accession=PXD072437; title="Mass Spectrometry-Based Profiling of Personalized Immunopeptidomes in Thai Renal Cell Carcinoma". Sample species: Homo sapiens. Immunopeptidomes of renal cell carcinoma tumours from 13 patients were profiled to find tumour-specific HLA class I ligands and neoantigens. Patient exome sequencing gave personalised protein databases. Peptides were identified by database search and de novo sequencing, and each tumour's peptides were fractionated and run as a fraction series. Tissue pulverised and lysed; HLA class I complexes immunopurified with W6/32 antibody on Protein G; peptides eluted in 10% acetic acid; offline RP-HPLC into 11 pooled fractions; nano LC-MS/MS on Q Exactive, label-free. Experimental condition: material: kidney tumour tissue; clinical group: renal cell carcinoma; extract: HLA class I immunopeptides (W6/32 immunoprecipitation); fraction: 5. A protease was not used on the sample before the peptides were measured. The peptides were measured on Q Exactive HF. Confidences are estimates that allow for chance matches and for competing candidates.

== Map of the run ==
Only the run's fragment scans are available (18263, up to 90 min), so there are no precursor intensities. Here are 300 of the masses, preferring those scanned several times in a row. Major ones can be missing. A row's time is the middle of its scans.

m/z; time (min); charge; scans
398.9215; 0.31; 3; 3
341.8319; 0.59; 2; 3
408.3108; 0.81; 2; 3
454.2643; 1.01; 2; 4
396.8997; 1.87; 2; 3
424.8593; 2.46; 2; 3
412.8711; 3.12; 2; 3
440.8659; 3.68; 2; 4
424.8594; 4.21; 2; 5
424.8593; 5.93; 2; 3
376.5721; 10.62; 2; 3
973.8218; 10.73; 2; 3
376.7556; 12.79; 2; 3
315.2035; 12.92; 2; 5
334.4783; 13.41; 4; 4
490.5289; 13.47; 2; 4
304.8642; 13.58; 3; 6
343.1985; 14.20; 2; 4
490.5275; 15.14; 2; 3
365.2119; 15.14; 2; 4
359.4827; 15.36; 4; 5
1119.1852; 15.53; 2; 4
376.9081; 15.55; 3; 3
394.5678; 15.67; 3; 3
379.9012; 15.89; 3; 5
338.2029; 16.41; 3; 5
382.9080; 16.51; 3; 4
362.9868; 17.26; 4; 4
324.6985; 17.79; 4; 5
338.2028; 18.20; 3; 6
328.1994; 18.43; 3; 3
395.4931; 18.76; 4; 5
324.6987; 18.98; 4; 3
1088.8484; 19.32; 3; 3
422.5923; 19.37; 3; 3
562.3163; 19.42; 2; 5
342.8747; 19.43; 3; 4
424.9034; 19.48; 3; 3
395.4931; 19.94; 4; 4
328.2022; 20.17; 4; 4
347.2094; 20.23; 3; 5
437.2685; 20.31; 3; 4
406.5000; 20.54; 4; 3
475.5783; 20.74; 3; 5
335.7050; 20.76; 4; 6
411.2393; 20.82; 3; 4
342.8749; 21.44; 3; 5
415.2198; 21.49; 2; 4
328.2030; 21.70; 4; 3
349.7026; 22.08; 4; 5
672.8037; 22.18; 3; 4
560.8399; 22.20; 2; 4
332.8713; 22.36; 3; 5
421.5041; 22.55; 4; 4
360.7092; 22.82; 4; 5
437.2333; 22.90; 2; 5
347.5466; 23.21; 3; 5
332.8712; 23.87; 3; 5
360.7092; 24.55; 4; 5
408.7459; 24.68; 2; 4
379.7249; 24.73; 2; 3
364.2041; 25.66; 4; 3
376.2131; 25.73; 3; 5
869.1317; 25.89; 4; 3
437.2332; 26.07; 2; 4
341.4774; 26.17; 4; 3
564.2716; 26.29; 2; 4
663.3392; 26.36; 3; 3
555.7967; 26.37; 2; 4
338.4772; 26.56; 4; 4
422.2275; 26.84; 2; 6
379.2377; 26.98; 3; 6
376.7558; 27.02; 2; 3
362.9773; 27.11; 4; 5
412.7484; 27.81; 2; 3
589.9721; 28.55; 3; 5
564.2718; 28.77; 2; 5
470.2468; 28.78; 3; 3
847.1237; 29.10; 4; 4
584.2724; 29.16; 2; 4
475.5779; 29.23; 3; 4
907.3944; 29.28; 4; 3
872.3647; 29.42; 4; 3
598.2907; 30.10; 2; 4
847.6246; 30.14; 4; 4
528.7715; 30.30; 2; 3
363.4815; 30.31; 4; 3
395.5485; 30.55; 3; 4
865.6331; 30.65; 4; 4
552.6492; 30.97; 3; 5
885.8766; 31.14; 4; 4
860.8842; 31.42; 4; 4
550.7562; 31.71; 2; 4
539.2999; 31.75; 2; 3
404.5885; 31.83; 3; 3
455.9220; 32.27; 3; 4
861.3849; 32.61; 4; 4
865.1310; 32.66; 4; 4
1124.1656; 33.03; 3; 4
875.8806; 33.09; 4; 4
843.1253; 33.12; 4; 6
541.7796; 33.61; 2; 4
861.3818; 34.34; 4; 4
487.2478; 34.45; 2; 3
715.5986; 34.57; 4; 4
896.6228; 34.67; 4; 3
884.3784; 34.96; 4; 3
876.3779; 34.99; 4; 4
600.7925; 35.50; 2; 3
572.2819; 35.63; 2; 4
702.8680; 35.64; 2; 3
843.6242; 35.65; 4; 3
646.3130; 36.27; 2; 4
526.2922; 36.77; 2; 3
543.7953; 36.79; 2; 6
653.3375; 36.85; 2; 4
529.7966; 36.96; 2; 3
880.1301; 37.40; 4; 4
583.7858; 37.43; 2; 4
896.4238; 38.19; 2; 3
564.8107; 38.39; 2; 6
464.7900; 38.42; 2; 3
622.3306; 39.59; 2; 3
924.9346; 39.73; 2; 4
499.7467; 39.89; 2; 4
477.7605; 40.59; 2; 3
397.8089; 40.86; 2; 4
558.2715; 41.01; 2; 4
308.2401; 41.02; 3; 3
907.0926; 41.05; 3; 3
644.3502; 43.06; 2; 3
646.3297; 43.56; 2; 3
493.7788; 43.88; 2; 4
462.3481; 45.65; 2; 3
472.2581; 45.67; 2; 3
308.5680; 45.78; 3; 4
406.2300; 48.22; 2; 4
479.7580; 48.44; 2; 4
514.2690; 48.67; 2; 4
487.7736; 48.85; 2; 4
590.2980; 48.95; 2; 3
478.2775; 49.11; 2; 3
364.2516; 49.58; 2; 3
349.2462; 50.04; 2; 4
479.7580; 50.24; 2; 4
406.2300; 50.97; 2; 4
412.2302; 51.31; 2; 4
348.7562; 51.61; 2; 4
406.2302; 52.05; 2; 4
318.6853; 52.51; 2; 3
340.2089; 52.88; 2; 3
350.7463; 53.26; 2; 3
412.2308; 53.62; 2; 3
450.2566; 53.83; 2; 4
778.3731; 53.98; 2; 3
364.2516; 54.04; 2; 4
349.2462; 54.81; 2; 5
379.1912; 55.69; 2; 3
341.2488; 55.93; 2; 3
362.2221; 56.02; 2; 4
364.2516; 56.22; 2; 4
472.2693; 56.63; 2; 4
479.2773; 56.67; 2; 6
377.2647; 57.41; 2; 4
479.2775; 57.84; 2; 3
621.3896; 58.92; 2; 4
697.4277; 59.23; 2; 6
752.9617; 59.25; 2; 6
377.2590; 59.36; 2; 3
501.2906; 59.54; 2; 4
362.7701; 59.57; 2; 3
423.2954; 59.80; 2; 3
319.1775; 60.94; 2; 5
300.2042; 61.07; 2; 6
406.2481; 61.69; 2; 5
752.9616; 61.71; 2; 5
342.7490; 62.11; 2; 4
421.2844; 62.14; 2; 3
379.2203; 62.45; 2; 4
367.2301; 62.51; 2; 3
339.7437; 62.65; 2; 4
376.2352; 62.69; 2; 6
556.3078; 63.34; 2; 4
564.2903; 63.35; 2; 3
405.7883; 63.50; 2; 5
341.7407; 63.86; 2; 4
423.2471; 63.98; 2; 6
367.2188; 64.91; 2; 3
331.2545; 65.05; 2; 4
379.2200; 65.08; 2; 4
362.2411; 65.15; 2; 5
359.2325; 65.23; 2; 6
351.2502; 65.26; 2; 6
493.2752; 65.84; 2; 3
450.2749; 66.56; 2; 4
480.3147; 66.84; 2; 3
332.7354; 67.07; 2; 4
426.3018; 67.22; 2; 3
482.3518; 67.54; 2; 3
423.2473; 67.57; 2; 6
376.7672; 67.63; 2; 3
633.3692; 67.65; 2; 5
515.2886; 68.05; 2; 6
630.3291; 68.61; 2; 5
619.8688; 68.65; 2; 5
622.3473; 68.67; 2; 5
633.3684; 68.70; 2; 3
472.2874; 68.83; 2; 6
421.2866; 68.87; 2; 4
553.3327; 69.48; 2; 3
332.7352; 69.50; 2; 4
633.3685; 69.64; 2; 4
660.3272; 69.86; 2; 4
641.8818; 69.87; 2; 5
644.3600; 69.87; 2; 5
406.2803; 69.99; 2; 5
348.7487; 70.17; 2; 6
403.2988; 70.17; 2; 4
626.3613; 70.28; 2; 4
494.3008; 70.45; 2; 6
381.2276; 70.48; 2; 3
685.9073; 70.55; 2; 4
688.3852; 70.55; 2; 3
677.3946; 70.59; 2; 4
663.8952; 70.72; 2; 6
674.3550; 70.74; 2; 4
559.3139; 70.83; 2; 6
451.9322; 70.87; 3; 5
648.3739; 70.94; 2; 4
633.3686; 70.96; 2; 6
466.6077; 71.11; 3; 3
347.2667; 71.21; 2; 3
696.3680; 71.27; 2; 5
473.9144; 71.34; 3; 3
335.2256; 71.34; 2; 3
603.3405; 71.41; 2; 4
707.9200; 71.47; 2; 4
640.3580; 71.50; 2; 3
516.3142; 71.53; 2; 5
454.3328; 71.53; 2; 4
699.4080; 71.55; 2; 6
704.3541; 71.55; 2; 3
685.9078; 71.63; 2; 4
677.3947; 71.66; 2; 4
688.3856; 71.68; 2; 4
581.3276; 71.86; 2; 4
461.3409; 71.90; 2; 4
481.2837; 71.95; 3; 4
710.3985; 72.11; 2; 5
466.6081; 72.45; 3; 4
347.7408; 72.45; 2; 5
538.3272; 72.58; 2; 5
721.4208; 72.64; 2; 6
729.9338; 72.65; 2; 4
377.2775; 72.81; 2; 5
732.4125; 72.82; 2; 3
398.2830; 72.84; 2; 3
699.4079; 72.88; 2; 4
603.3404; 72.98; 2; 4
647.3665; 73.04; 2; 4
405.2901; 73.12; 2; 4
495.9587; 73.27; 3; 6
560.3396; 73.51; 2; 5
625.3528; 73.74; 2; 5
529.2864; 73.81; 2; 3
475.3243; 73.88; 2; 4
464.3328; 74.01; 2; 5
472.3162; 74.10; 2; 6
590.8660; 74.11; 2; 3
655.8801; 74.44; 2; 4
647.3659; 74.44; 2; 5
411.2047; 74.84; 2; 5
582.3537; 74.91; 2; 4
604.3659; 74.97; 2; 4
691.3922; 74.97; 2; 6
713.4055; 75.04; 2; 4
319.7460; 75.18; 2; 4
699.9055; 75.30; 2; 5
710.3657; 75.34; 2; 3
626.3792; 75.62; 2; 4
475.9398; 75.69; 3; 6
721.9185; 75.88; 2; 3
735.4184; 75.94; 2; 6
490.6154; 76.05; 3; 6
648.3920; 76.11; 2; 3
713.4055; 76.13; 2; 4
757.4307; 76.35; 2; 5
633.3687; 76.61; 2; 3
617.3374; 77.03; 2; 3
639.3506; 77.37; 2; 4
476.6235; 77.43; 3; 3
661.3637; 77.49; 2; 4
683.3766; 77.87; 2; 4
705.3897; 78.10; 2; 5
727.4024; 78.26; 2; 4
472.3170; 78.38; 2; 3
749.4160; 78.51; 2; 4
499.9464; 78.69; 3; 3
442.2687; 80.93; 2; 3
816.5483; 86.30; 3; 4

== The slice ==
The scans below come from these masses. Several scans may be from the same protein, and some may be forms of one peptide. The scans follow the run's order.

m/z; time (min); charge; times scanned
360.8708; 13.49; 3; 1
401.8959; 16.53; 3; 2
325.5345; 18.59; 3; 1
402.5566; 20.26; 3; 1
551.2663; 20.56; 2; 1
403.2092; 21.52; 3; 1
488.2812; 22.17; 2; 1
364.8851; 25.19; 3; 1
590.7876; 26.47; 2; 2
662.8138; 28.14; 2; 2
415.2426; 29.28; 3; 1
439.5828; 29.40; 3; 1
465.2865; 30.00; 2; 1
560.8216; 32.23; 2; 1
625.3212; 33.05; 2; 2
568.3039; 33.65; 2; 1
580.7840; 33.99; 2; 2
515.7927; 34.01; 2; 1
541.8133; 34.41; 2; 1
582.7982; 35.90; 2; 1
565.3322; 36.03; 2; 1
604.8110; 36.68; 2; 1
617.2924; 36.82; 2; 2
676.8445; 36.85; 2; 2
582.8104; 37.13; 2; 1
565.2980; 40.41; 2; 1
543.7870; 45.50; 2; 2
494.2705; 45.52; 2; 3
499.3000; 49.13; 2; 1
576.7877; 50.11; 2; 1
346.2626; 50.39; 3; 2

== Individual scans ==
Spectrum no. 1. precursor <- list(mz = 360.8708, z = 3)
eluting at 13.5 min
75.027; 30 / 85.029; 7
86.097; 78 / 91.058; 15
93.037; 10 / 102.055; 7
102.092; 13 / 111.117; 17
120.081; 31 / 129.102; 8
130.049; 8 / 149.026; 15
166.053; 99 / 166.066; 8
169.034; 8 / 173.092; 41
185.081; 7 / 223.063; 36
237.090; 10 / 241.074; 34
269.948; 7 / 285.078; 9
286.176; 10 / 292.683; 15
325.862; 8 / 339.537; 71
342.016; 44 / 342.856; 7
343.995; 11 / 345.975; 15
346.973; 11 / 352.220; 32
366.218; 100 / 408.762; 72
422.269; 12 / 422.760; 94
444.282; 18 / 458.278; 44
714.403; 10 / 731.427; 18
Ion assignments: {"imm L/I": 86.10, "y1-CH4SO": 102.06, "imm F": 120.08, "y1": 166.05, "y2-CH4SO": 173.09, "y2": 237.09, "y3-CH4SO": 286.18, "b5++": 292.68, "precursor-CH4SO+++": 339.54, "b6++": 366.22, "b7++": 422.76, "b8++": 458.28, "b6-NH3": 714.40, "b6": 731.43}
Proposed peptide: RRATVFLAM(ox)
Estimated confidence: confident, 99%
Also possible: none in contention
Protein: DnaJ homolog subfamily C member 3 (DNAJC3, Q13217)

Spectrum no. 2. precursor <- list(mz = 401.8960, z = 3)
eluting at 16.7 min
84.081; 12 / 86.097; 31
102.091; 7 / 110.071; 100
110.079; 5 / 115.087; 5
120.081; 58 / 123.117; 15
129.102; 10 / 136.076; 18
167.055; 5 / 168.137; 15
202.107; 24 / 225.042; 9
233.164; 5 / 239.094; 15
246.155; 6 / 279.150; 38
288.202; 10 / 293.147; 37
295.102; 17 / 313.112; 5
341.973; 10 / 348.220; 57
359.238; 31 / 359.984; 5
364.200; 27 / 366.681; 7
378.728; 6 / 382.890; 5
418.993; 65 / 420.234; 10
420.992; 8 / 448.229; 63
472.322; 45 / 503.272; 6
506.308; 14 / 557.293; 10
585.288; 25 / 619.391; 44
Ion assignments: {"imm L/I": 86.10, "imm H": 110.07, "imm F": 120.08, "y2": 288.20, "b5++": 293.15, "y3": 359.24, "b6++": 366.68, "y6++": 378.73, "a4": 420.23, "b4": 448.23, "y4": 472.32, "a5": 557.29, "b5": 585.29, "y5": 619.39}
Proposed peptide: RSFGHFIARL
Estimated confidence: confident, 99%
Also possible: none in contention
Protein: Nonsense-mediated mRNA decay factor SMG5 (SMG5, Q9UPR3)

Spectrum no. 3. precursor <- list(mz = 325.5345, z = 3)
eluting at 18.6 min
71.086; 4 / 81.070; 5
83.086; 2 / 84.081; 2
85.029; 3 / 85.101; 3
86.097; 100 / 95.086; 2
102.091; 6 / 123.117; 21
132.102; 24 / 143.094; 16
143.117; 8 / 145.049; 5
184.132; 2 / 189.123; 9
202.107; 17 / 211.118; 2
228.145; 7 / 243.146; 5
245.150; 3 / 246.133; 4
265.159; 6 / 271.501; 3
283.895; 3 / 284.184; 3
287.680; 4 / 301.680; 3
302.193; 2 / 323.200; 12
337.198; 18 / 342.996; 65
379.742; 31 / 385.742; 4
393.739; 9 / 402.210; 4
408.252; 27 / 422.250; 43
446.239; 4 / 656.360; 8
Ion assignments: {"imm L/I": 86.10, "y1": 132.10, "y2": 189.12, "b2-NH3": 211.12, "b2": 228.15, "b5++": 301.68, "b6++": 337.20, "b7++": 393.74, "b8++": 422.25, "b6-NH3": 656.36}
Proposed peptide: ARARFALGL
Estimated confidence: confident, 99%
Also possible: none in contention
Protein: 6-phosphogluconolactonase (PGLS, O95336)

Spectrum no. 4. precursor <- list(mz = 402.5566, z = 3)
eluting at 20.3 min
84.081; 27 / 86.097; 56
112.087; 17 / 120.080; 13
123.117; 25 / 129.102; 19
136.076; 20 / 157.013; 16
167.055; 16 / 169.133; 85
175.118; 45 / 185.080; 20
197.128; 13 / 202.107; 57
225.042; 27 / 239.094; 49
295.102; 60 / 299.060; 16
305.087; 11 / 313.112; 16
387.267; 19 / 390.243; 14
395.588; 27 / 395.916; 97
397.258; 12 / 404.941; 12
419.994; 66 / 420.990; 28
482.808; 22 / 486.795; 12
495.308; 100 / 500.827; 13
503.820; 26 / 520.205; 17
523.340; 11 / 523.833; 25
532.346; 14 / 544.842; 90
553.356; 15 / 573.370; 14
Ion assignments: {"imm K-NH3": 84.08, "imm L/I": 86.10, "imm R-NH3": 112.09, "y3": 387.27, "b4": 520.21, "y5": 573.37}
Proposed peptide: KEM(ox)DLSVVRL
Estimated confidence: probable, 90%
Also possible: none in contention
Protein: Nuclear factor NF-kappa-B p105 subunit (NFKB1, P19838)

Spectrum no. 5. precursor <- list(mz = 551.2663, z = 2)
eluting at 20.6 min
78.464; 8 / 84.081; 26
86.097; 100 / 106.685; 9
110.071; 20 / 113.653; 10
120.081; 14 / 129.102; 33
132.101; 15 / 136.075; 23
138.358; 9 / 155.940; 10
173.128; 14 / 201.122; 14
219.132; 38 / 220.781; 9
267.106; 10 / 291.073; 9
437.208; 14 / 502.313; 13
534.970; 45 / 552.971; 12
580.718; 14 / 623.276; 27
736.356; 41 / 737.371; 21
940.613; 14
Ion assignments: {"imm L/I": 86.10, "imm H": 110.07, "y1": 132.10, "y2-H2O": 201.12, "y2": 219.13, "b2": 267.11, "b4": 437.21, "b6": 623.28, "b7": 736.36}
Proposed peptide: HEAVGEIM(ox)SL
Estimated confidence: confident, 99%
Also possible: none in contention
Protein: Angiotensin-converting enzyme 2 (ACE2, Q9BYF1)

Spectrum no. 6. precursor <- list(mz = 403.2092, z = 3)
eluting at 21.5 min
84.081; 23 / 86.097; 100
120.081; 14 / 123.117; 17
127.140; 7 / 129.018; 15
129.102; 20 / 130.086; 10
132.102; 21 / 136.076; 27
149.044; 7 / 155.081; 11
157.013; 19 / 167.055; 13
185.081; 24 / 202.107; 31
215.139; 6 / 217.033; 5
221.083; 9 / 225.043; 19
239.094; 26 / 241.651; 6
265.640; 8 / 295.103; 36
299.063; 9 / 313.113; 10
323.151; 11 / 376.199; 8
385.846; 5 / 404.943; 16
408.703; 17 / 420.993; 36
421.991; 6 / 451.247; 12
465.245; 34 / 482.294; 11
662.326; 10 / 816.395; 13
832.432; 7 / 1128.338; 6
Ion assignments: {"imm K-NH3": 84.08, "imm L/I": 86.10, "imm F": 120.08, "y1": 132.10, "y2-CH4SO": 215.14, "b4-NH3++": 265.64, "b5-NH3++": 323.15, "b7++": 408.70, "b8++": 465.25, "y5-CH4SO": 482.29, "b5": 662.33, "b7": 816.40}
Proposed peptide: KRFDDPGLM(ox)L
Estimated confidence: probable, 90%
Also possible: none in contention
Protein: X-ray repair cross-complementing protein 6 (XRCC6, P12956)

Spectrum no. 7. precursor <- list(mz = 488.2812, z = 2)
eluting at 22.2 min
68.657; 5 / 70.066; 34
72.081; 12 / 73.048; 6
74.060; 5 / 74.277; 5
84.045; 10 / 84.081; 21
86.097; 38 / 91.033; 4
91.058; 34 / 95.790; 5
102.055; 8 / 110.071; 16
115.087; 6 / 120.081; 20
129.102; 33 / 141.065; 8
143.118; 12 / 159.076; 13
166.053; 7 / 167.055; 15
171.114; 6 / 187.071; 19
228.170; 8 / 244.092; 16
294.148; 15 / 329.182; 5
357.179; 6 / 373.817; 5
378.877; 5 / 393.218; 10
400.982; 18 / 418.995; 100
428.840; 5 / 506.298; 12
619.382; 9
Ion assignments: {"imm V": 72.08, "imm E-H2O": 84.05, "imm K-NH3": 84.08, "imm L/I": 86.10, "imm E": 102.06, "a2": 159.08, "y1": 166.05, "b2": 187.07, "b3": 244.09, "y2": 294.15, "a4": 329.18, "b4": 357.18, "y3": 393.22, "y4": 506.30, "y5": 619.38}
Proposed peptide: GEGLIIVKM(ox)
Estimated confidence: confident, 99%
Also possible: none in contention
Protein: Rap guanine nucleotide exchange factor 4 (RAPGEF4, Q8WZA2)

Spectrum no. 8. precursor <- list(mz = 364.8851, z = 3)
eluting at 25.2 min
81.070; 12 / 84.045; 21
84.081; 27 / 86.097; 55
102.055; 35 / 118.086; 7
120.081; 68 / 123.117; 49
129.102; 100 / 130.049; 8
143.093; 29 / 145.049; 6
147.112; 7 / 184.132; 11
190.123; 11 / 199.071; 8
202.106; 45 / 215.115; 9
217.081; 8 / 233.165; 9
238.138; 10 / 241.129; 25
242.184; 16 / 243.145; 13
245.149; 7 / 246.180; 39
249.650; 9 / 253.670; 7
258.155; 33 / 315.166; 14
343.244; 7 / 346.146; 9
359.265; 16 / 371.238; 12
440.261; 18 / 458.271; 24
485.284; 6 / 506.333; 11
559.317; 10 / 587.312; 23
Ion assignments: {"imm E-H2O": 84.05, "imm K-NH3": 84.08, "imm L/I": 86.10, "imm E": 102.06, "y1": 118.09, "imm F": 120.08, "SE-H2O internal": 199.07, "SE internal": 217.08, "b2-NH3": 241.13, "LK internal": 242.18, "y2": 246.18, "y4++": 253.67, "b2": 258.16, "a3": 343.24, "y3": 359.27, "b3": 371.24, "b4-H2O": 440.26, "b4": 458.27, "y4": 506.33, "a5": 559.32, "b5": 587.31}
Proposed peptide: TRISEFLKV
Estimated confidence: confident, 99%
Also possible: none in contention
Protein: Phosphatidylinositol-binding clathrin assembly protein (PICALM, Q13492)

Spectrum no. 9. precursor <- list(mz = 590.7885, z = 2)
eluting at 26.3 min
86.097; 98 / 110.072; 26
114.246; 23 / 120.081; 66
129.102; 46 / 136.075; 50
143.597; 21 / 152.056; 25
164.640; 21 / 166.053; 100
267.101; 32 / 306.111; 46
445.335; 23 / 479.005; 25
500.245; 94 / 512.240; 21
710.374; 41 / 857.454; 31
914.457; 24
Ion assignments: {"imm L/I": 86.10, "imm F": 120.08, "y1": 166.05, "y2": 267.10, "y3-H2O": 306.11, "b4": 500.25, "b6": 710.37, "b7": 857.45, "b8": 914.46}
Proposed peptide: REVDPIFGTM(ox)
Estimated confidence: confident, 99%
Also possible: none in contention
Protein: Amino acid transporter heavy chain SLC3A1 (SLC3A1, Q07837)

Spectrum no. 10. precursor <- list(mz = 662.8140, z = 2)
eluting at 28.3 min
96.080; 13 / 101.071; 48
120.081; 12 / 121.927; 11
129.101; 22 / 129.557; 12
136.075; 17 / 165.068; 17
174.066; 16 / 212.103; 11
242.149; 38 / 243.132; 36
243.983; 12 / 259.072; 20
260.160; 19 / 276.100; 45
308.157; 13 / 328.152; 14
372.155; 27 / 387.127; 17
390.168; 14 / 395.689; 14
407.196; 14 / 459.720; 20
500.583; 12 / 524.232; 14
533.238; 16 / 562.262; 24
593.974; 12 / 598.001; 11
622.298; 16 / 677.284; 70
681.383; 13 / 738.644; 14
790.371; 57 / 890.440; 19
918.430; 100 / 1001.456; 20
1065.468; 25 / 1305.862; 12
Ion assignments: {"imm Q": 101.07, "imm F": 120.08, "y2-H2O": 242.15, "y2-NH3": 243.13, "y2": 260.16, "QM(ox) internal": 276.10, "y3-NH3": 390.17, "b6++": 395.69, "y3": 407.20, "b7++": 459.72, "b8-H2O++": 524.23, "b8++": 533.24, "b4": 562.26, "b5": 677.28, "b6": 790.37, "a7": 890.44, "b7": 918.43, "b8": 1065.47}
Proposed peptide: REFEDLQM(ox)QL
Estimated confidence: confident, 99%
Also possible: none in contention
Protein: Nesprin-2 (SYNE2, Q8WXH0)

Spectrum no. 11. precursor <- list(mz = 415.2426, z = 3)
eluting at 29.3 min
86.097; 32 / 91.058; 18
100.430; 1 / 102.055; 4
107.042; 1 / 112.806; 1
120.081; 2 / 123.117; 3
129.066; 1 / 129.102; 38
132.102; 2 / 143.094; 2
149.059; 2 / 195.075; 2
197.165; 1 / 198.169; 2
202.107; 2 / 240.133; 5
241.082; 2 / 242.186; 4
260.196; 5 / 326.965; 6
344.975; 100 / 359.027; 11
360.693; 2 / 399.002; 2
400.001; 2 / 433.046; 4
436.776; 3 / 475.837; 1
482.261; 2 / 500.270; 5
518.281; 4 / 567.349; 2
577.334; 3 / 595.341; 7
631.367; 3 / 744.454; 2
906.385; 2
Ion assignments: {"imm L/I": 86.10, "a1": 102.06, "y1": 132.10, "b2-H2O": 241.08, "y2-H2O": 242.19, "y2": 260.20, "y7++": 436.78, "b4-H2O": 482.26, "b4": 500.27, "y4": 518.28, "b5-H2O": 595.34, "y5": 631.37, "y6": 744.45}
Proposed peptide: EELKLLEEKL
Estimated confidence: possible, 50%
Also possible: EEIKLLEEKL (possible, 50%)
The sequence fits with Ile and with Leu.
Protein: Hyaluronan mediated motility receptor (HMMR, O75330) (or a close relative)

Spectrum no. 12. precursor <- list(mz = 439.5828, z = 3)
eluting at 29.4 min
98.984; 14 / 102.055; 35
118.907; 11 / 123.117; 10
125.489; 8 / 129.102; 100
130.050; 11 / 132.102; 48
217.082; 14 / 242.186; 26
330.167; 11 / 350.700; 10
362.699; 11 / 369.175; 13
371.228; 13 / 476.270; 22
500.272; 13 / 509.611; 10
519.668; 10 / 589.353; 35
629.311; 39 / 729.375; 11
Ion assignments: {"imm E": 102.06, "y1": 132.10, "y3-H2O": 330.17, "b3": 371.23, "y4": 476.27, "b4": 500.27, "y5": 589.35, "b5": 629.31}
Proposed peptide: KELEEVLKSEL
Estimated confidence: confident, 99%
Also possible: none in contention
Protein: Annexin A13 (ANXA13, P27216)

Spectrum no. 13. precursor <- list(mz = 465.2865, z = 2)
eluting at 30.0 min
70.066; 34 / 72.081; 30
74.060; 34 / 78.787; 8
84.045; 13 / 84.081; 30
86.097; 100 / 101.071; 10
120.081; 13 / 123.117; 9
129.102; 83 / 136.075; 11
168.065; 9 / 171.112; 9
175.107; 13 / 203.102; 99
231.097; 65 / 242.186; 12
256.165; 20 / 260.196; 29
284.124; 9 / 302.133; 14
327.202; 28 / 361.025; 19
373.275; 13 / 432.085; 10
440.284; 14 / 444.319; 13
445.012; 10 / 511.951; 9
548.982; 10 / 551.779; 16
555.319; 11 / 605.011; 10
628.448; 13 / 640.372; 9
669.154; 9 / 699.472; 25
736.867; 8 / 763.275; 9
Ion assignments: {"a1": 74.06, "imm E-H2O": 84.05, "imm K-NH3": 84.08, "imm L/I": 86.10, "a2": 203.10, "b2": 231.10, "y2-H2O": 242.19, "AAL internal": 256.17, "y2": 260.20, "b3-H2O": 284.12, "b3": 302.13, "AALA internal": 327.20, "y3": 373.28, "y4": 444.32, "y7": 699.47}
Proposed peptide: TEAALALKL
Estimated confidence: confident, 99%
Also possible: none in contention
Protein: Dysferlin (DYSF, O75923)

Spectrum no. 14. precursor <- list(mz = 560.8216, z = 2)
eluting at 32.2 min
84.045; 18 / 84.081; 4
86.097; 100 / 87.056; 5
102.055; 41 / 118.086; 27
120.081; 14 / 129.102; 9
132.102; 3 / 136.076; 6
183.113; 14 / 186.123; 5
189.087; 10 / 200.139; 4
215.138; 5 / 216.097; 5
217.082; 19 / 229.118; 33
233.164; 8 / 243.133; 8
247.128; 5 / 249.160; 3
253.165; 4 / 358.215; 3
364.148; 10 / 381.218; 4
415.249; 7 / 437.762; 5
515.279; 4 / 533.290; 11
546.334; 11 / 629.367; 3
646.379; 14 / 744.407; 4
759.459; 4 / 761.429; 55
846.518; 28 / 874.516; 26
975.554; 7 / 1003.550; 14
Ion assignments: {"imm E-H2O": 84.05, "imm L/I": 86.10, "imm N": 87.06, "imm E": 102.06, "y1": 118.09, "imm Y": 136.08, "IT internal": 215.14, "TN internal": 216.10, "y2-H2O": 229.12, "LE internal": 243.13, "y2": 247.13, "b2-NH3": 253.17, "b6++": 381.22, "b3-H2O": 415.25, "b7++": 437.76, "b4": 546.33, "b5-H2O": 629.37, "b6-NH3": 744.41, "b6": 761.43, "a7": 846.52, "b7": 874.52, "a8": 975.55, "b8": 1003.55}
Proposed peptide: LRYITNLEV
Estimated confidence: likely, 80%
Also possible: none in contention
Protein: Testis-specific Y-encoded-like protein 1 (TSPYL1, Q9H0U9), if the peptide is right

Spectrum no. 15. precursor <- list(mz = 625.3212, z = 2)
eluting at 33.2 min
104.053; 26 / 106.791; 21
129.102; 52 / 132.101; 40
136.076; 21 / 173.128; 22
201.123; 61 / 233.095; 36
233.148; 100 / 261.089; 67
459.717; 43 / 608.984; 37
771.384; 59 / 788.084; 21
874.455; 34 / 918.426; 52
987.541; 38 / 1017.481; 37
Ion assignments: {"imm M": 104.05, "y1": 132.10, "VT-CO internal": 173.13, "VT internal": 201.12, "y2": 233.15, "b8++": 459.72, "b7": 771.38, "b8": 918.43, "b9": 1017.48}
Proposed peptide: KEAVDDIM(ox)VTL
Estimated confidence: probable, 90%
Also possible: none in contention
Protein: Talin-2 (TLN2, Q9Y4G6)

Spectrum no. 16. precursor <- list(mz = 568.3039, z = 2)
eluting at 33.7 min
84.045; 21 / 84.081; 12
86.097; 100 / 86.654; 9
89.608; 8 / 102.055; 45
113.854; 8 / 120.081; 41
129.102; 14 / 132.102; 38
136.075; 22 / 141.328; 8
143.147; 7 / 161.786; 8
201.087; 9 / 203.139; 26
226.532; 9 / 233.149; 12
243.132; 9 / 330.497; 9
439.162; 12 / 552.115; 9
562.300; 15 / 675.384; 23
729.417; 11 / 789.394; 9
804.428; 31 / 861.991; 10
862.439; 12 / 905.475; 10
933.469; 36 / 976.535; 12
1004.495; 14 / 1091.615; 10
Ion assignments: {"imm E-H2O": 84.05, "imm L/I": 86.10, "imm E": 102.06, "y1": 132.10, "imm Y": 136.08, "EA internal": 201.09, "y2": 203.14, "b4": 562.30, "b5": 675.38, "b6": 804.43, "a7": 905.48, "b7": 933.47}
Proposed peptide: RELYLEEAL
Estimated confidence: probable, 95%
Also possible: none in contention
Protein: Ethylmalonyl-CoA decarboxylase (ECHDC1, Q9NTX5)

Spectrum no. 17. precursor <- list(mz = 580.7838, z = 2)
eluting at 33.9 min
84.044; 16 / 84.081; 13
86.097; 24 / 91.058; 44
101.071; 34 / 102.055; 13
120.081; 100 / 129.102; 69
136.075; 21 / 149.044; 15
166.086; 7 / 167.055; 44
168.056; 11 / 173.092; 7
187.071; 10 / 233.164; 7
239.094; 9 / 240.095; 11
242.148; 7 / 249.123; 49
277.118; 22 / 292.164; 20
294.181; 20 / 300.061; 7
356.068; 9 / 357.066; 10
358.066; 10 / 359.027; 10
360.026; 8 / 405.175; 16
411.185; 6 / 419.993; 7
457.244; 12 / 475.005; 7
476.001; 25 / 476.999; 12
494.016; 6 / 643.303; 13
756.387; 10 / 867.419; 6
Ion assignments: {"imm E-H2O": 84.04, "imm K-NH3": 84.08, "imm L/I": 86.10, "imm Q": 101.07, "imm E": 102.06, "imm F": 120.08, "imm Y": 136.08, "y1": 166.09, "GE internal": 187.07, "QL internal": 242.15, "a2": 249.12, "b2": 277.12, "YK internal": 292.16, "y2": 294.18, "b3": 405.18, "y3": 457.24, "y5": 643.30, "y6": 756.39, "y7-NH3": 867.42}
Proposed peptide: FEQLGEYKF
Estimated confidence: confident, 99%
Also possible: none in contention
Protein: Albumin (ALB, P02768)

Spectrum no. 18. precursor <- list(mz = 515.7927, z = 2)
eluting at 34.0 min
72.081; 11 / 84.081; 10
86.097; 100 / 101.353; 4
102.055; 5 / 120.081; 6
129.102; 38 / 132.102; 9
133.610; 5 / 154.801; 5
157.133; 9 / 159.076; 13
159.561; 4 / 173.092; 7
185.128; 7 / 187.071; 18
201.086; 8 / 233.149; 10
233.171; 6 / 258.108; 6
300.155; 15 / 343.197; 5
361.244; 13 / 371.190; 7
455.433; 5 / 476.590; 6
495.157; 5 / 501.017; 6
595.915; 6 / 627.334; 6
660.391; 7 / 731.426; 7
Ion assignments: {"imm K-NH3": 84.08, "imm L/I": 86.10, "imm E": 102.06, "y1": 132.10, "IA-CO internal": 157.13, "a2": 159.08, "IA internal": 185.13, "b2": 187.07, "y2": 233.15, "ADA internal": 258.11, "b3": 300.16, "a4": 343.20, "y3": 361.24, "b4": 371.19, "y6": 660.39, "y7": 731.43}
Proposed peptide: GEIADAIKTL
Estimated confidence: confident, 99%
Also possible: none in contention
Protein: Tetratricopeptide repeat protein 21B (TTC21B, Q7Z4L5)

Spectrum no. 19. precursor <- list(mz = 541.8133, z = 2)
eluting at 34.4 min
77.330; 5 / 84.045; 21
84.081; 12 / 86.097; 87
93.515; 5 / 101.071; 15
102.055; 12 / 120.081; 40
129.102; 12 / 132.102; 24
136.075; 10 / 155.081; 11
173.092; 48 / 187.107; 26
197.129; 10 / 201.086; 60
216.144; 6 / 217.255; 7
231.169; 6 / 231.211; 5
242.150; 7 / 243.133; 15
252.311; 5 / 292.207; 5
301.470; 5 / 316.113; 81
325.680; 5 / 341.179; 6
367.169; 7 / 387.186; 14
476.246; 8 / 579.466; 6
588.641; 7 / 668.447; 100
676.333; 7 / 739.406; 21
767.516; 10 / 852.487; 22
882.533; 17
Ion assignments: {"imm E-H2O": 84.05, "imm L/I": 86.10, "imm E": 102.06, "y1": 132.10, "a2": 173.09, "VP internal": 197.13, "b2": 201.09, "b3": 316.11, "y6": 668.45, "y7": 767.52, "y8": 882.53}
Proposed peptide: AEDVPVRIAL
Estimated confidence: probable, 90%
Also possible: none in contention
Protein: E3 ubiquitin-protein ligase TTC3 (TTC3, P53804)

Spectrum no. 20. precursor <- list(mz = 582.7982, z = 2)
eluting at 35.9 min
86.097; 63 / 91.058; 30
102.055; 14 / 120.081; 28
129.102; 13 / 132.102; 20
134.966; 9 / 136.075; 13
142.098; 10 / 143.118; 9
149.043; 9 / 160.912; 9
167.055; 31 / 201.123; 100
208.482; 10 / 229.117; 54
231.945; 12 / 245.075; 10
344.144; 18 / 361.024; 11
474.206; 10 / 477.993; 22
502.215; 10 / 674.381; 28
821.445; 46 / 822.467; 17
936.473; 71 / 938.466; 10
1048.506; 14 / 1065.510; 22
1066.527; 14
Ion assignments: {"imm L/I": 86.10, "imm E": 102.06, "imm F": 120.08, "y1": 132.10, "a2": 201.12, "b2": 229.12, "ED internal": 245.08, "b3": 344.14, "y6": 674.38, "y7": 821.45, "y8": 936.47, "y9-NH3": 1048.51, "y9": 1065.51}
Proposed peptide: VEDFGLRDTL
Estimated confidence: confident, 99%
Also possible: none in contention
Protein: Mitoguardin 1 (MIGA1, Q8NAN2)

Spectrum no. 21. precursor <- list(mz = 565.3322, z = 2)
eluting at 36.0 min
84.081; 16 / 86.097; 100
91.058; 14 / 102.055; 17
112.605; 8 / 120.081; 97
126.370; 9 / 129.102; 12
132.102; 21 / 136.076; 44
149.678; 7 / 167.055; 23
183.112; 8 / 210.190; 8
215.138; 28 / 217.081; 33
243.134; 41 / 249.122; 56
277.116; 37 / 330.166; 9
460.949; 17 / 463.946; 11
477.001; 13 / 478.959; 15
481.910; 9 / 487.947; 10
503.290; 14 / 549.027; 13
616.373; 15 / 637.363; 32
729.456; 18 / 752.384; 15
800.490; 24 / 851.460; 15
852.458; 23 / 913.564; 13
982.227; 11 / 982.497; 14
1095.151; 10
Ion assignments: {"imm L/I": 86.10, "imm E": 102.06, "y1": 132.10, "b2": 217.08, "b3": 330.17, "y4": 503.29, "y5": 616.37, "y6": 729.46, "y7": 800.49, "y8": 913.56}
Proposed peptide: SEIALLQSRL
Estimated confidence: confident, 99%
Also possible: none in contention
Protein: Dolichyl-diphosphooligosaccharide--protein glycosyltransferase subunit 1 (RPN1, P04843)

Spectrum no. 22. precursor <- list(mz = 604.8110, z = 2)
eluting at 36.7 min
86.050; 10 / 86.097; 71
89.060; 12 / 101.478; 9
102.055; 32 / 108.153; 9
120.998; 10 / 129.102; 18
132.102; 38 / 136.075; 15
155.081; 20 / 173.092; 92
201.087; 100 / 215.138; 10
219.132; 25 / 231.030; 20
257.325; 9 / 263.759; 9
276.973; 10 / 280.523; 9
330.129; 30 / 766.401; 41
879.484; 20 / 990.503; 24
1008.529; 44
Ion assignments: {"imm L/I": 86.10, "imm E": 102.06, "y1": 132.10, "imm Y": 136.08, "a2": 173.09, "b2": 201.09, "y2": 219.13, "b3": 330.13, "y6": 766.40, "y7": 879.48, "b8": 990.50, "y8": 1008.53}
Proposed peptide: AEELYRLDSL
Estimated confidence: probable, 95%
Also possible: none in contention
Protein: Coronin-1B (CORO1B, Q9BR76)

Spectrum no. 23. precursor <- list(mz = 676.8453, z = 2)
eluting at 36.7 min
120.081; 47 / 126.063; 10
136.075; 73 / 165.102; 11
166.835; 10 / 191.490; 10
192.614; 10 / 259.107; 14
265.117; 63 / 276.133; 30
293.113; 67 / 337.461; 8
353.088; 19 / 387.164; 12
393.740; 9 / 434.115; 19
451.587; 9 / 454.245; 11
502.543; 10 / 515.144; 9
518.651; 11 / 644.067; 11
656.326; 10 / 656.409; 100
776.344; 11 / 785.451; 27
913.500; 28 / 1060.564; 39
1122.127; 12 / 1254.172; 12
Ion assignments: {"imm F": 120.08, "imm Y": 136.08, "a2": 265.12, "FQ internal": 276.13, "b2": 293.11, "y6": 656.41, "y7": 785.45, "y8": 913.50, "y9": 1060.56}
Proposed peptide: YEFQEPARSLL
Estimated confidence: probable, 90%
Also possible: none in contention
Protein: Fasciculation and elongation protein zeta-2 (FEZ2, Q9UHY8)

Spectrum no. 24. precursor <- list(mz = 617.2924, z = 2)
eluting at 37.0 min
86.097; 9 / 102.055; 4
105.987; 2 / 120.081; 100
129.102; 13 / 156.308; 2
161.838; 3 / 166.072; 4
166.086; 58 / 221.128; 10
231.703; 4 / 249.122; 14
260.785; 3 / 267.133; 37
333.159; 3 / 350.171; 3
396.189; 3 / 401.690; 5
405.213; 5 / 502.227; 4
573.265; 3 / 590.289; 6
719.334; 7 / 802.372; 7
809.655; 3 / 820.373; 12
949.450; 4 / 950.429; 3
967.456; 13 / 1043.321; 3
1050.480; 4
Ion assignments: {"imm E": 102.06, "imm F": 120.08, "y1": 166.09, "y2-H2O": 249.12, "y2": 267.13, "TFT internal": 350.17, "y3-H2O": 396.19, "b7-H2O++": 401.69, "b3": 405.21, "b4-NH3": 502.23, "b5-NH3": 573.27, "b5": 590.29, "b6": 719.33, "b7-H2O": 802.37, "b7": 820.37, "b8-H2O": 949.45, "b8-NH3": 950.43, "b8": 967.46, "b9-H2O": 1050.48}
Proposed peptide: KEFNAETFTF
Estimated confidence: confident, 99%
Also possible: none in contention
Protein: Albumin (ALB, P02768)

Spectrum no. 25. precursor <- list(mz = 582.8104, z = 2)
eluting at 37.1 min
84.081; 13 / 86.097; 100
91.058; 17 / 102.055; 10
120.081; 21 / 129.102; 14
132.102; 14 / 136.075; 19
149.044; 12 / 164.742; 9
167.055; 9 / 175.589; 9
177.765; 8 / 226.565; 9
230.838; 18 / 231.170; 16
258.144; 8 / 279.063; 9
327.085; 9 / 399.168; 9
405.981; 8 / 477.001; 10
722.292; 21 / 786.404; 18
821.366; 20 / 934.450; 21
Ion assignments: {"imm K-NH3": 84.08, "imm L/I": 86.10, "imm E": 102.06, "y1": 132.10, "imm Y": 136.08, "y2": 231.17, "b2": 258.14, "b6": 722.29, "b7": 821.37, "b8": 934.45}
Proposed peptide: KEEGDYVLVL
Estimated confidence: confident, 99%
Also possible: none in contention
Protein: Malectin (MLEC, Q14165)

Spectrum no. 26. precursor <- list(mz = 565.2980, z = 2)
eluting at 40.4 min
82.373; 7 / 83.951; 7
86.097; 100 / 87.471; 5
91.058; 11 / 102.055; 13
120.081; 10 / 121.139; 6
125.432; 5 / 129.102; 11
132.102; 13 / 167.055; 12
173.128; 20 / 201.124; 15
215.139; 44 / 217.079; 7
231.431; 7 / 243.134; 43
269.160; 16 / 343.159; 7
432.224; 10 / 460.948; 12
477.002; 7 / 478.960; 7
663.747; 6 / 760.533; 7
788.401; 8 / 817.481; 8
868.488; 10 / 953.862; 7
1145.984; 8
Ion assignments: {"imm L/I": 86.10, "imm E": 102.06, "y1": 132.10, "a2": 215.14, "b2": 243.13, "y2": 269.16, "VDQ internal": 343.16, "y3": 432.22}
Proposed peptide: IEVDQIYHL
Estimated confidence: confident, 99%
Also possible: none in contention
Protein: UDP-glucuronic acid decarboxylase 1 (UXS1, Q8NBZ7)

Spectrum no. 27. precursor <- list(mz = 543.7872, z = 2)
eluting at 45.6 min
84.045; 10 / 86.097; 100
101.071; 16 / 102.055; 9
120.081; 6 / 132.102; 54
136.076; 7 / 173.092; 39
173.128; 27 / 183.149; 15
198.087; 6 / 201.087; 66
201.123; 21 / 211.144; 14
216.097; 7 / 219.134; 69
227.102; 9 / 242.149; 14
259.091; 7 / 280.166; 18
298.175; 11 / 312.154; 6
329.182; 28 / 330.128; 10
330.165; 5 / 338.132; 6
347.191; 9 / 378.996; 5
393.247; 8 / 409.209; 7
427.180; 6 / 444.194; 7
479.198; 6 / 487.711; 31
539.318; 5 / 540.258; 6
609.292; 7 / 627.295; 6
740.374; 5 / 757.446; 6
Ion assignments: {"imm E-H2O": 84.05, "imm L/I": 86.10, "imm Q": 101.07, "imm E": 102.06, "y1": 132.10, "a2": 173.09, "PL-CO internal": 183.15, "QS-H2O internal": 198.09, "b2": 201.09, "y2-H2O": 201.12, "PL internal": 211.14, "QS internal": 216.10, "y2": 219.13, "EP internal": 227.10, "IQ internal": 242.15, "EE internal": 259.09, "PLS-H2O internal": 280.17, "PLS internal": 298.18, "y3-H2O": 329.18, "b3": 330.13, "y3-NH3": 330.17, "y3": 347.19, "b4": 427.18, "PLSIQ internal": 539.32, "b5": 540.26, "b6-H2O": 609.29, "b6": 627.30, "b7": 740.37, "y7": 757.45}
Proposed peptide: AEEPLSIQSL
Estimated confidence: confident, 99%
Also possible: none in contention
Protein: BBSome complex member BBS1 (BBS1, Q8NFJ9)

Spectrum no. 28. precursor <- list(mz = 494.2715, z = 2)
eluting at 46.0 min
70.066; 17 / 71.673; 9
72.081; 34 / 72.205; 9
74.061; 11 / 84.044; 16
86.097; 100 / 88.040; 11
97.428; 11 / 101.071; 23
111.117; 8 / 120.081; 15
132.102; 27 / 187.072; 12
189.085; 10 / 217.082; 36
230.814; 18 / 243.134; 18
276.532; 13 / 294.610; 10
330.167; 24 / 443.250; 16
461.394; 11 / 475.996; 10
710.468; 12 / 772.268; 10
Ion assignments: {"imm V": 72.08, "imm E-H2O": 84.04, "imm L/I": 86.10, "imm D": 88.04, "imm Q": 101.07, "y1": 132.10, "AD internal": 187.07, "a2": 189.09, "b2": 217.08, "y2-NH3": 243.13, "b3": 330.17, "b4": 443.25}
Proposed peptide: SELLVADQL
Estimated confidence: confident, 98%
Also possible: none in contention
Protein: Extended synaptotagmin-1 (ESYT1, Q9BSJ8)

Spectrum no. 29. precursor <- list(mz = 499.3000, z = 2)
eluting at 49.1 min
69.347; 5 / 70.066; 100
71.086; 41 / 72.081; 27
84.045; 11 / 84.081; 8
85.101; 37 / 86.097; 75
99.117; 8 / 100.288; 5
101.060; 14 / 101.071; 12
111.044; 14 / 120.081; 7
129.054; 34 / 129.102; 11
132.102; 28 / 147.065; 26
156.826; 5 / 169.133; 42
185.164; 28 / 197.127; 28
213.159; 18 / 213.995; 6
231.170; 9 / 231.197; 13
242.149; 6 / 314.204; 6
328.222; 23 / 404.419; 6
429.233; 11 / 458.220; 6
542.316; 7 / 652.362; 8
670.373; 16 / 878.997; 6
Ion assignments: {"imm P": 70.07, "imm V": 72.08, "imm Q-NH3": 84.05, "imm L/I": 86.10, "imm Q": 101.07, "y1": 132.10, "PV-CO internal": 169.13, "a2": 185.16, "PV internal": 197.13, "b2": 213.16, "y2": 231.17, "IQ internal": 242.15, "b3": 314.20, "y3": 328.22, "b4": 429.23, "TDIQ internal": 458.22, "b5": 542.32, "b6-H2O": 652.36, "b6": 670.37}
Proposed peptide: LVTDIQPVL
Estimated confidence: confident, 99%
Also possible: none in contention
Protein: Structural maintenance of chromosomes flexible hinge domain-containing protein 1 (SMCHD1, A6NHR9)

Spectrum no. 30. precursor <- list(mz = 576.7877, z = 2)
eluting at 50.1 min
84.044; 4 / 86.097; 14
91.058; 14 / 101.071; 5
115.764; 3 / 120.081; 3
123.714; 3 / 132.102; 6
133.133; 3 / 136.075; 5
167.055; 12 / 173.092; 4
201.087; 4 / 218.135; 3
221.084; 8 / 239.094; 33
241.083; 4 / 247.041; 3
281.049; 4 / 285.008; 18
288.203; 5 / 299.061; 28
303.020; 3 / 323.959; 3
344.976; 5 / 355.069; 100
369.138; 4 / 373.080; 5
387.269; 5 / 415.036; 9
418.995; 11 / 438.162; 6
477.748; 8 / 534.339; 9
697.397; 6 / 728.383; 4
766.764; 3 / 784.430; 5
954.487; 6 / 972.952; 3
Ion assignments: {"a1": 84.04, "imm L/I": 86.10, "imm Q": 101.07, "imm F": 120.08, "y1": 132.10, "imm Y": 136.08, "b2": 241.08, "y2": 288.20, "b3": 369.14, "y3": 387.27, "b4-H2O": 438.16, "y4": 534.34, "y5": 697.40, "y6": 784.43}
Proposed peptide: (pyro)-QEQSYFVRL
Estimated confidence: confident, 99%
Also possible: none in contention
Protein: Perilipin-3 (PLIN3, O60664)

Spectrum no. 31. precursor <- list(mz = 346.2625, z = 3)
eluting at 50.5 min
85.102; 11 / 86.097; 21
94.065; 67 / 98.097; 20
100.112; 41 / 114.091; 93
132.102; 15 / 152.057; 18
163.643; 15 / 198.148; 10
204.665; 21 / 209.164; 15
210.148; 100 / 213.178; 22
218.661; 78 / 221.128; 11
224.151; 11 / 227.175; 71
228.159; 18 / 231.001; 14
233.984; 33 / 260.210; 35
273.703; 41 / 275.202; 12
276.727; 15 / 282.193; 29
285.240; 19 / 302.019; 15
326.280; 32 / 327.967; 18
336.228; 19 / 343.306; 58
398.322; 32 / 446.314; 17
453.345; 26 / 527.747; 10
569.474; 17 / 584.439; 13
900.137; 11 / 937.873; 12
Ion assignments: {"imm L/I": 86.10, "y1-H2O": 114.09, "y1": 132.10, "b2-H2O": 209.16, "b2": 227.18, "b4": 453.35, "y5": 584.44}
Proposed peptide: LLLLLLLLL
Estimated confidence: unlikely, 15%
Also possible: LLILILLLL (unlikely, 5%); LILILLLLL (unlikely, 5%); LLLLLLLLI (unlikely, 5%)
The sequence fits with Ile and with Leu.
Protein: Nesprin-2 (SYNE2, Q8WXH0) (or a close relative), if the peptide is right

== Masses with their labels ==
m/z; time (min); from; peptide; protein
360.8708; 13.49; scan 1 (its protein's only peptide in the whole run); RRATVFLAM(ox); DNAJC3 (rests on one peptide)
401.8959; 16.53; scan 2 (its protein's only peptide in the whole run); RSFGHFIARL; SMG5 (rests on one peptide)
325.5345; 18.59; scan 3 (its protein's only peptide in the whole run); ARARFALGL; PGLS (rests on one peptide)
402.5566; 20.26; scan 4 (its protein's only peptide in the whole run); KEM(ox)DLSVVRL; NFKB1 (rests on one peptide)
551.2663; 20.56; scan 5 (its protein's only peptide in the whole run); HEAVGEIM(ox)SL; ACE2 (rests on one peptide)
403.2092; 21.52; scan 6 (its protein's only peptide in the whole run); KRFDDPGLM(ox)L; XRCC6 (rests on one peptide)
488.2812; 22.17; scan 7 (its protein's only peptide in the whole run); GEGLIIVKM(ox); RAPGEF4 (rests on one peptide)
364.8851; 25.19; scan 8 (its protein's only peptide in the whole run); TRISEFLKV; PICALM (rests on one peptide)
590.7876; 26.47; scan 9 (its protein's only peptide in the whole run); REVDPIFGTM(ox); SLC3A1 (rests on one peptide)
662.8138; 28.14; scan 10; REFEDLQM(ox)QL; SYNE2
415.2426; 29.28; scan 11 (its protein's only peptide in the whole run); EELKLLEEKL (I or L uncertain); HMMR (or a close relative) (rests on one peptide)
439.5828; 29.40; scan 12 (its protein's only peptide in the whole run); KELEEVLKSEL; ANXA13 (rests on one peptide)
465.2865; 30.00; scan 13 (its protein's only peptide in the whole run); TEAALALKL; DYSF (rests on one peptide)
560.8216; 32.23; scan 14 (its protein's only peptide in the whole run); LRYITNLEV (uncertain); TSPYL1, if the peptide is right (rests on one peptide)
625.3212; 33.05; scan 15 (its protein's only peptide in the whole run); KEAVDDIM(ox)VTL; TLN2 (rests on one peptide)
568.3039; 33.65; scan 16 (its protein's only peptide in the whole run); RELYLEEAL; ECHDC1 (rests on one peptide)
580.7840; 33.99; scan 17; FEQLGEYKF; ALB
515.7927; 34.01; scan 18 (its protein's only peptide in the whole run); GEIADAIKTL; TTC21B (rests on one peptide)
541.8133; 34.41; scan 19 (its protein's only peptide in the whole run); AEDVPVRIAL; TTC3 (rests on one peptide)
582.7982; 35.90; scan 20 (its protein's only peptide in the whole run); VEDFGLRDTL; MIGA1 (rests on one peptide)
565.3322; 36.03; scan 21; SEIALLQSRL; RPN1
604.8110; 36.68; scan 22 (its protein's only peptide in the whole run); AEELYRLDSL; CORO1B (rests on one peptide)
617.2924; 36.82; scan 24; KEFNAETFTF; ALB
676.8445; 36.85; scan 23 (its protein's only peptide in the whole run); YEFQEPARSLL; FEZ2 (rests on one peptide)
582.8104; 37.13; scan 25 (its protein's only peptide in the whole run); KEEGDYVLVL; MLEC (rests on one peptide)
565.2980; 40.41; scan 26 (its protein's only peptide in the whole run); IEVDQIYHL; UXS1 (rests on one peptide)
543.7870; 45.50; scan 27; AEEPLSIQSL; BBS1
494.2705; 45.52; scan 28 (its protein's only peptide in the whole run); SELLVADQL; ESYT1 (rests on one peptide)
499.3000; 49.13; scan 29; LVTDIQPVL; SMCHD1
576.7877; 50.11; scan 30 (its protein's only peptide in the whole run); (pyro)-QEQSYFVRL; PLIN3 (rests on one peptide)
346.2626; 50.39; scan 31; LLLLLLLLL (only a guess); SYNE2 (or a close relative), if the peptide is right

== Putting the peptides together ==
- Scans 17 and 24: 2 peptides of Albumin (ALB, P02768). These scans cover residues 419-427 and 524-533 of its 609 residues.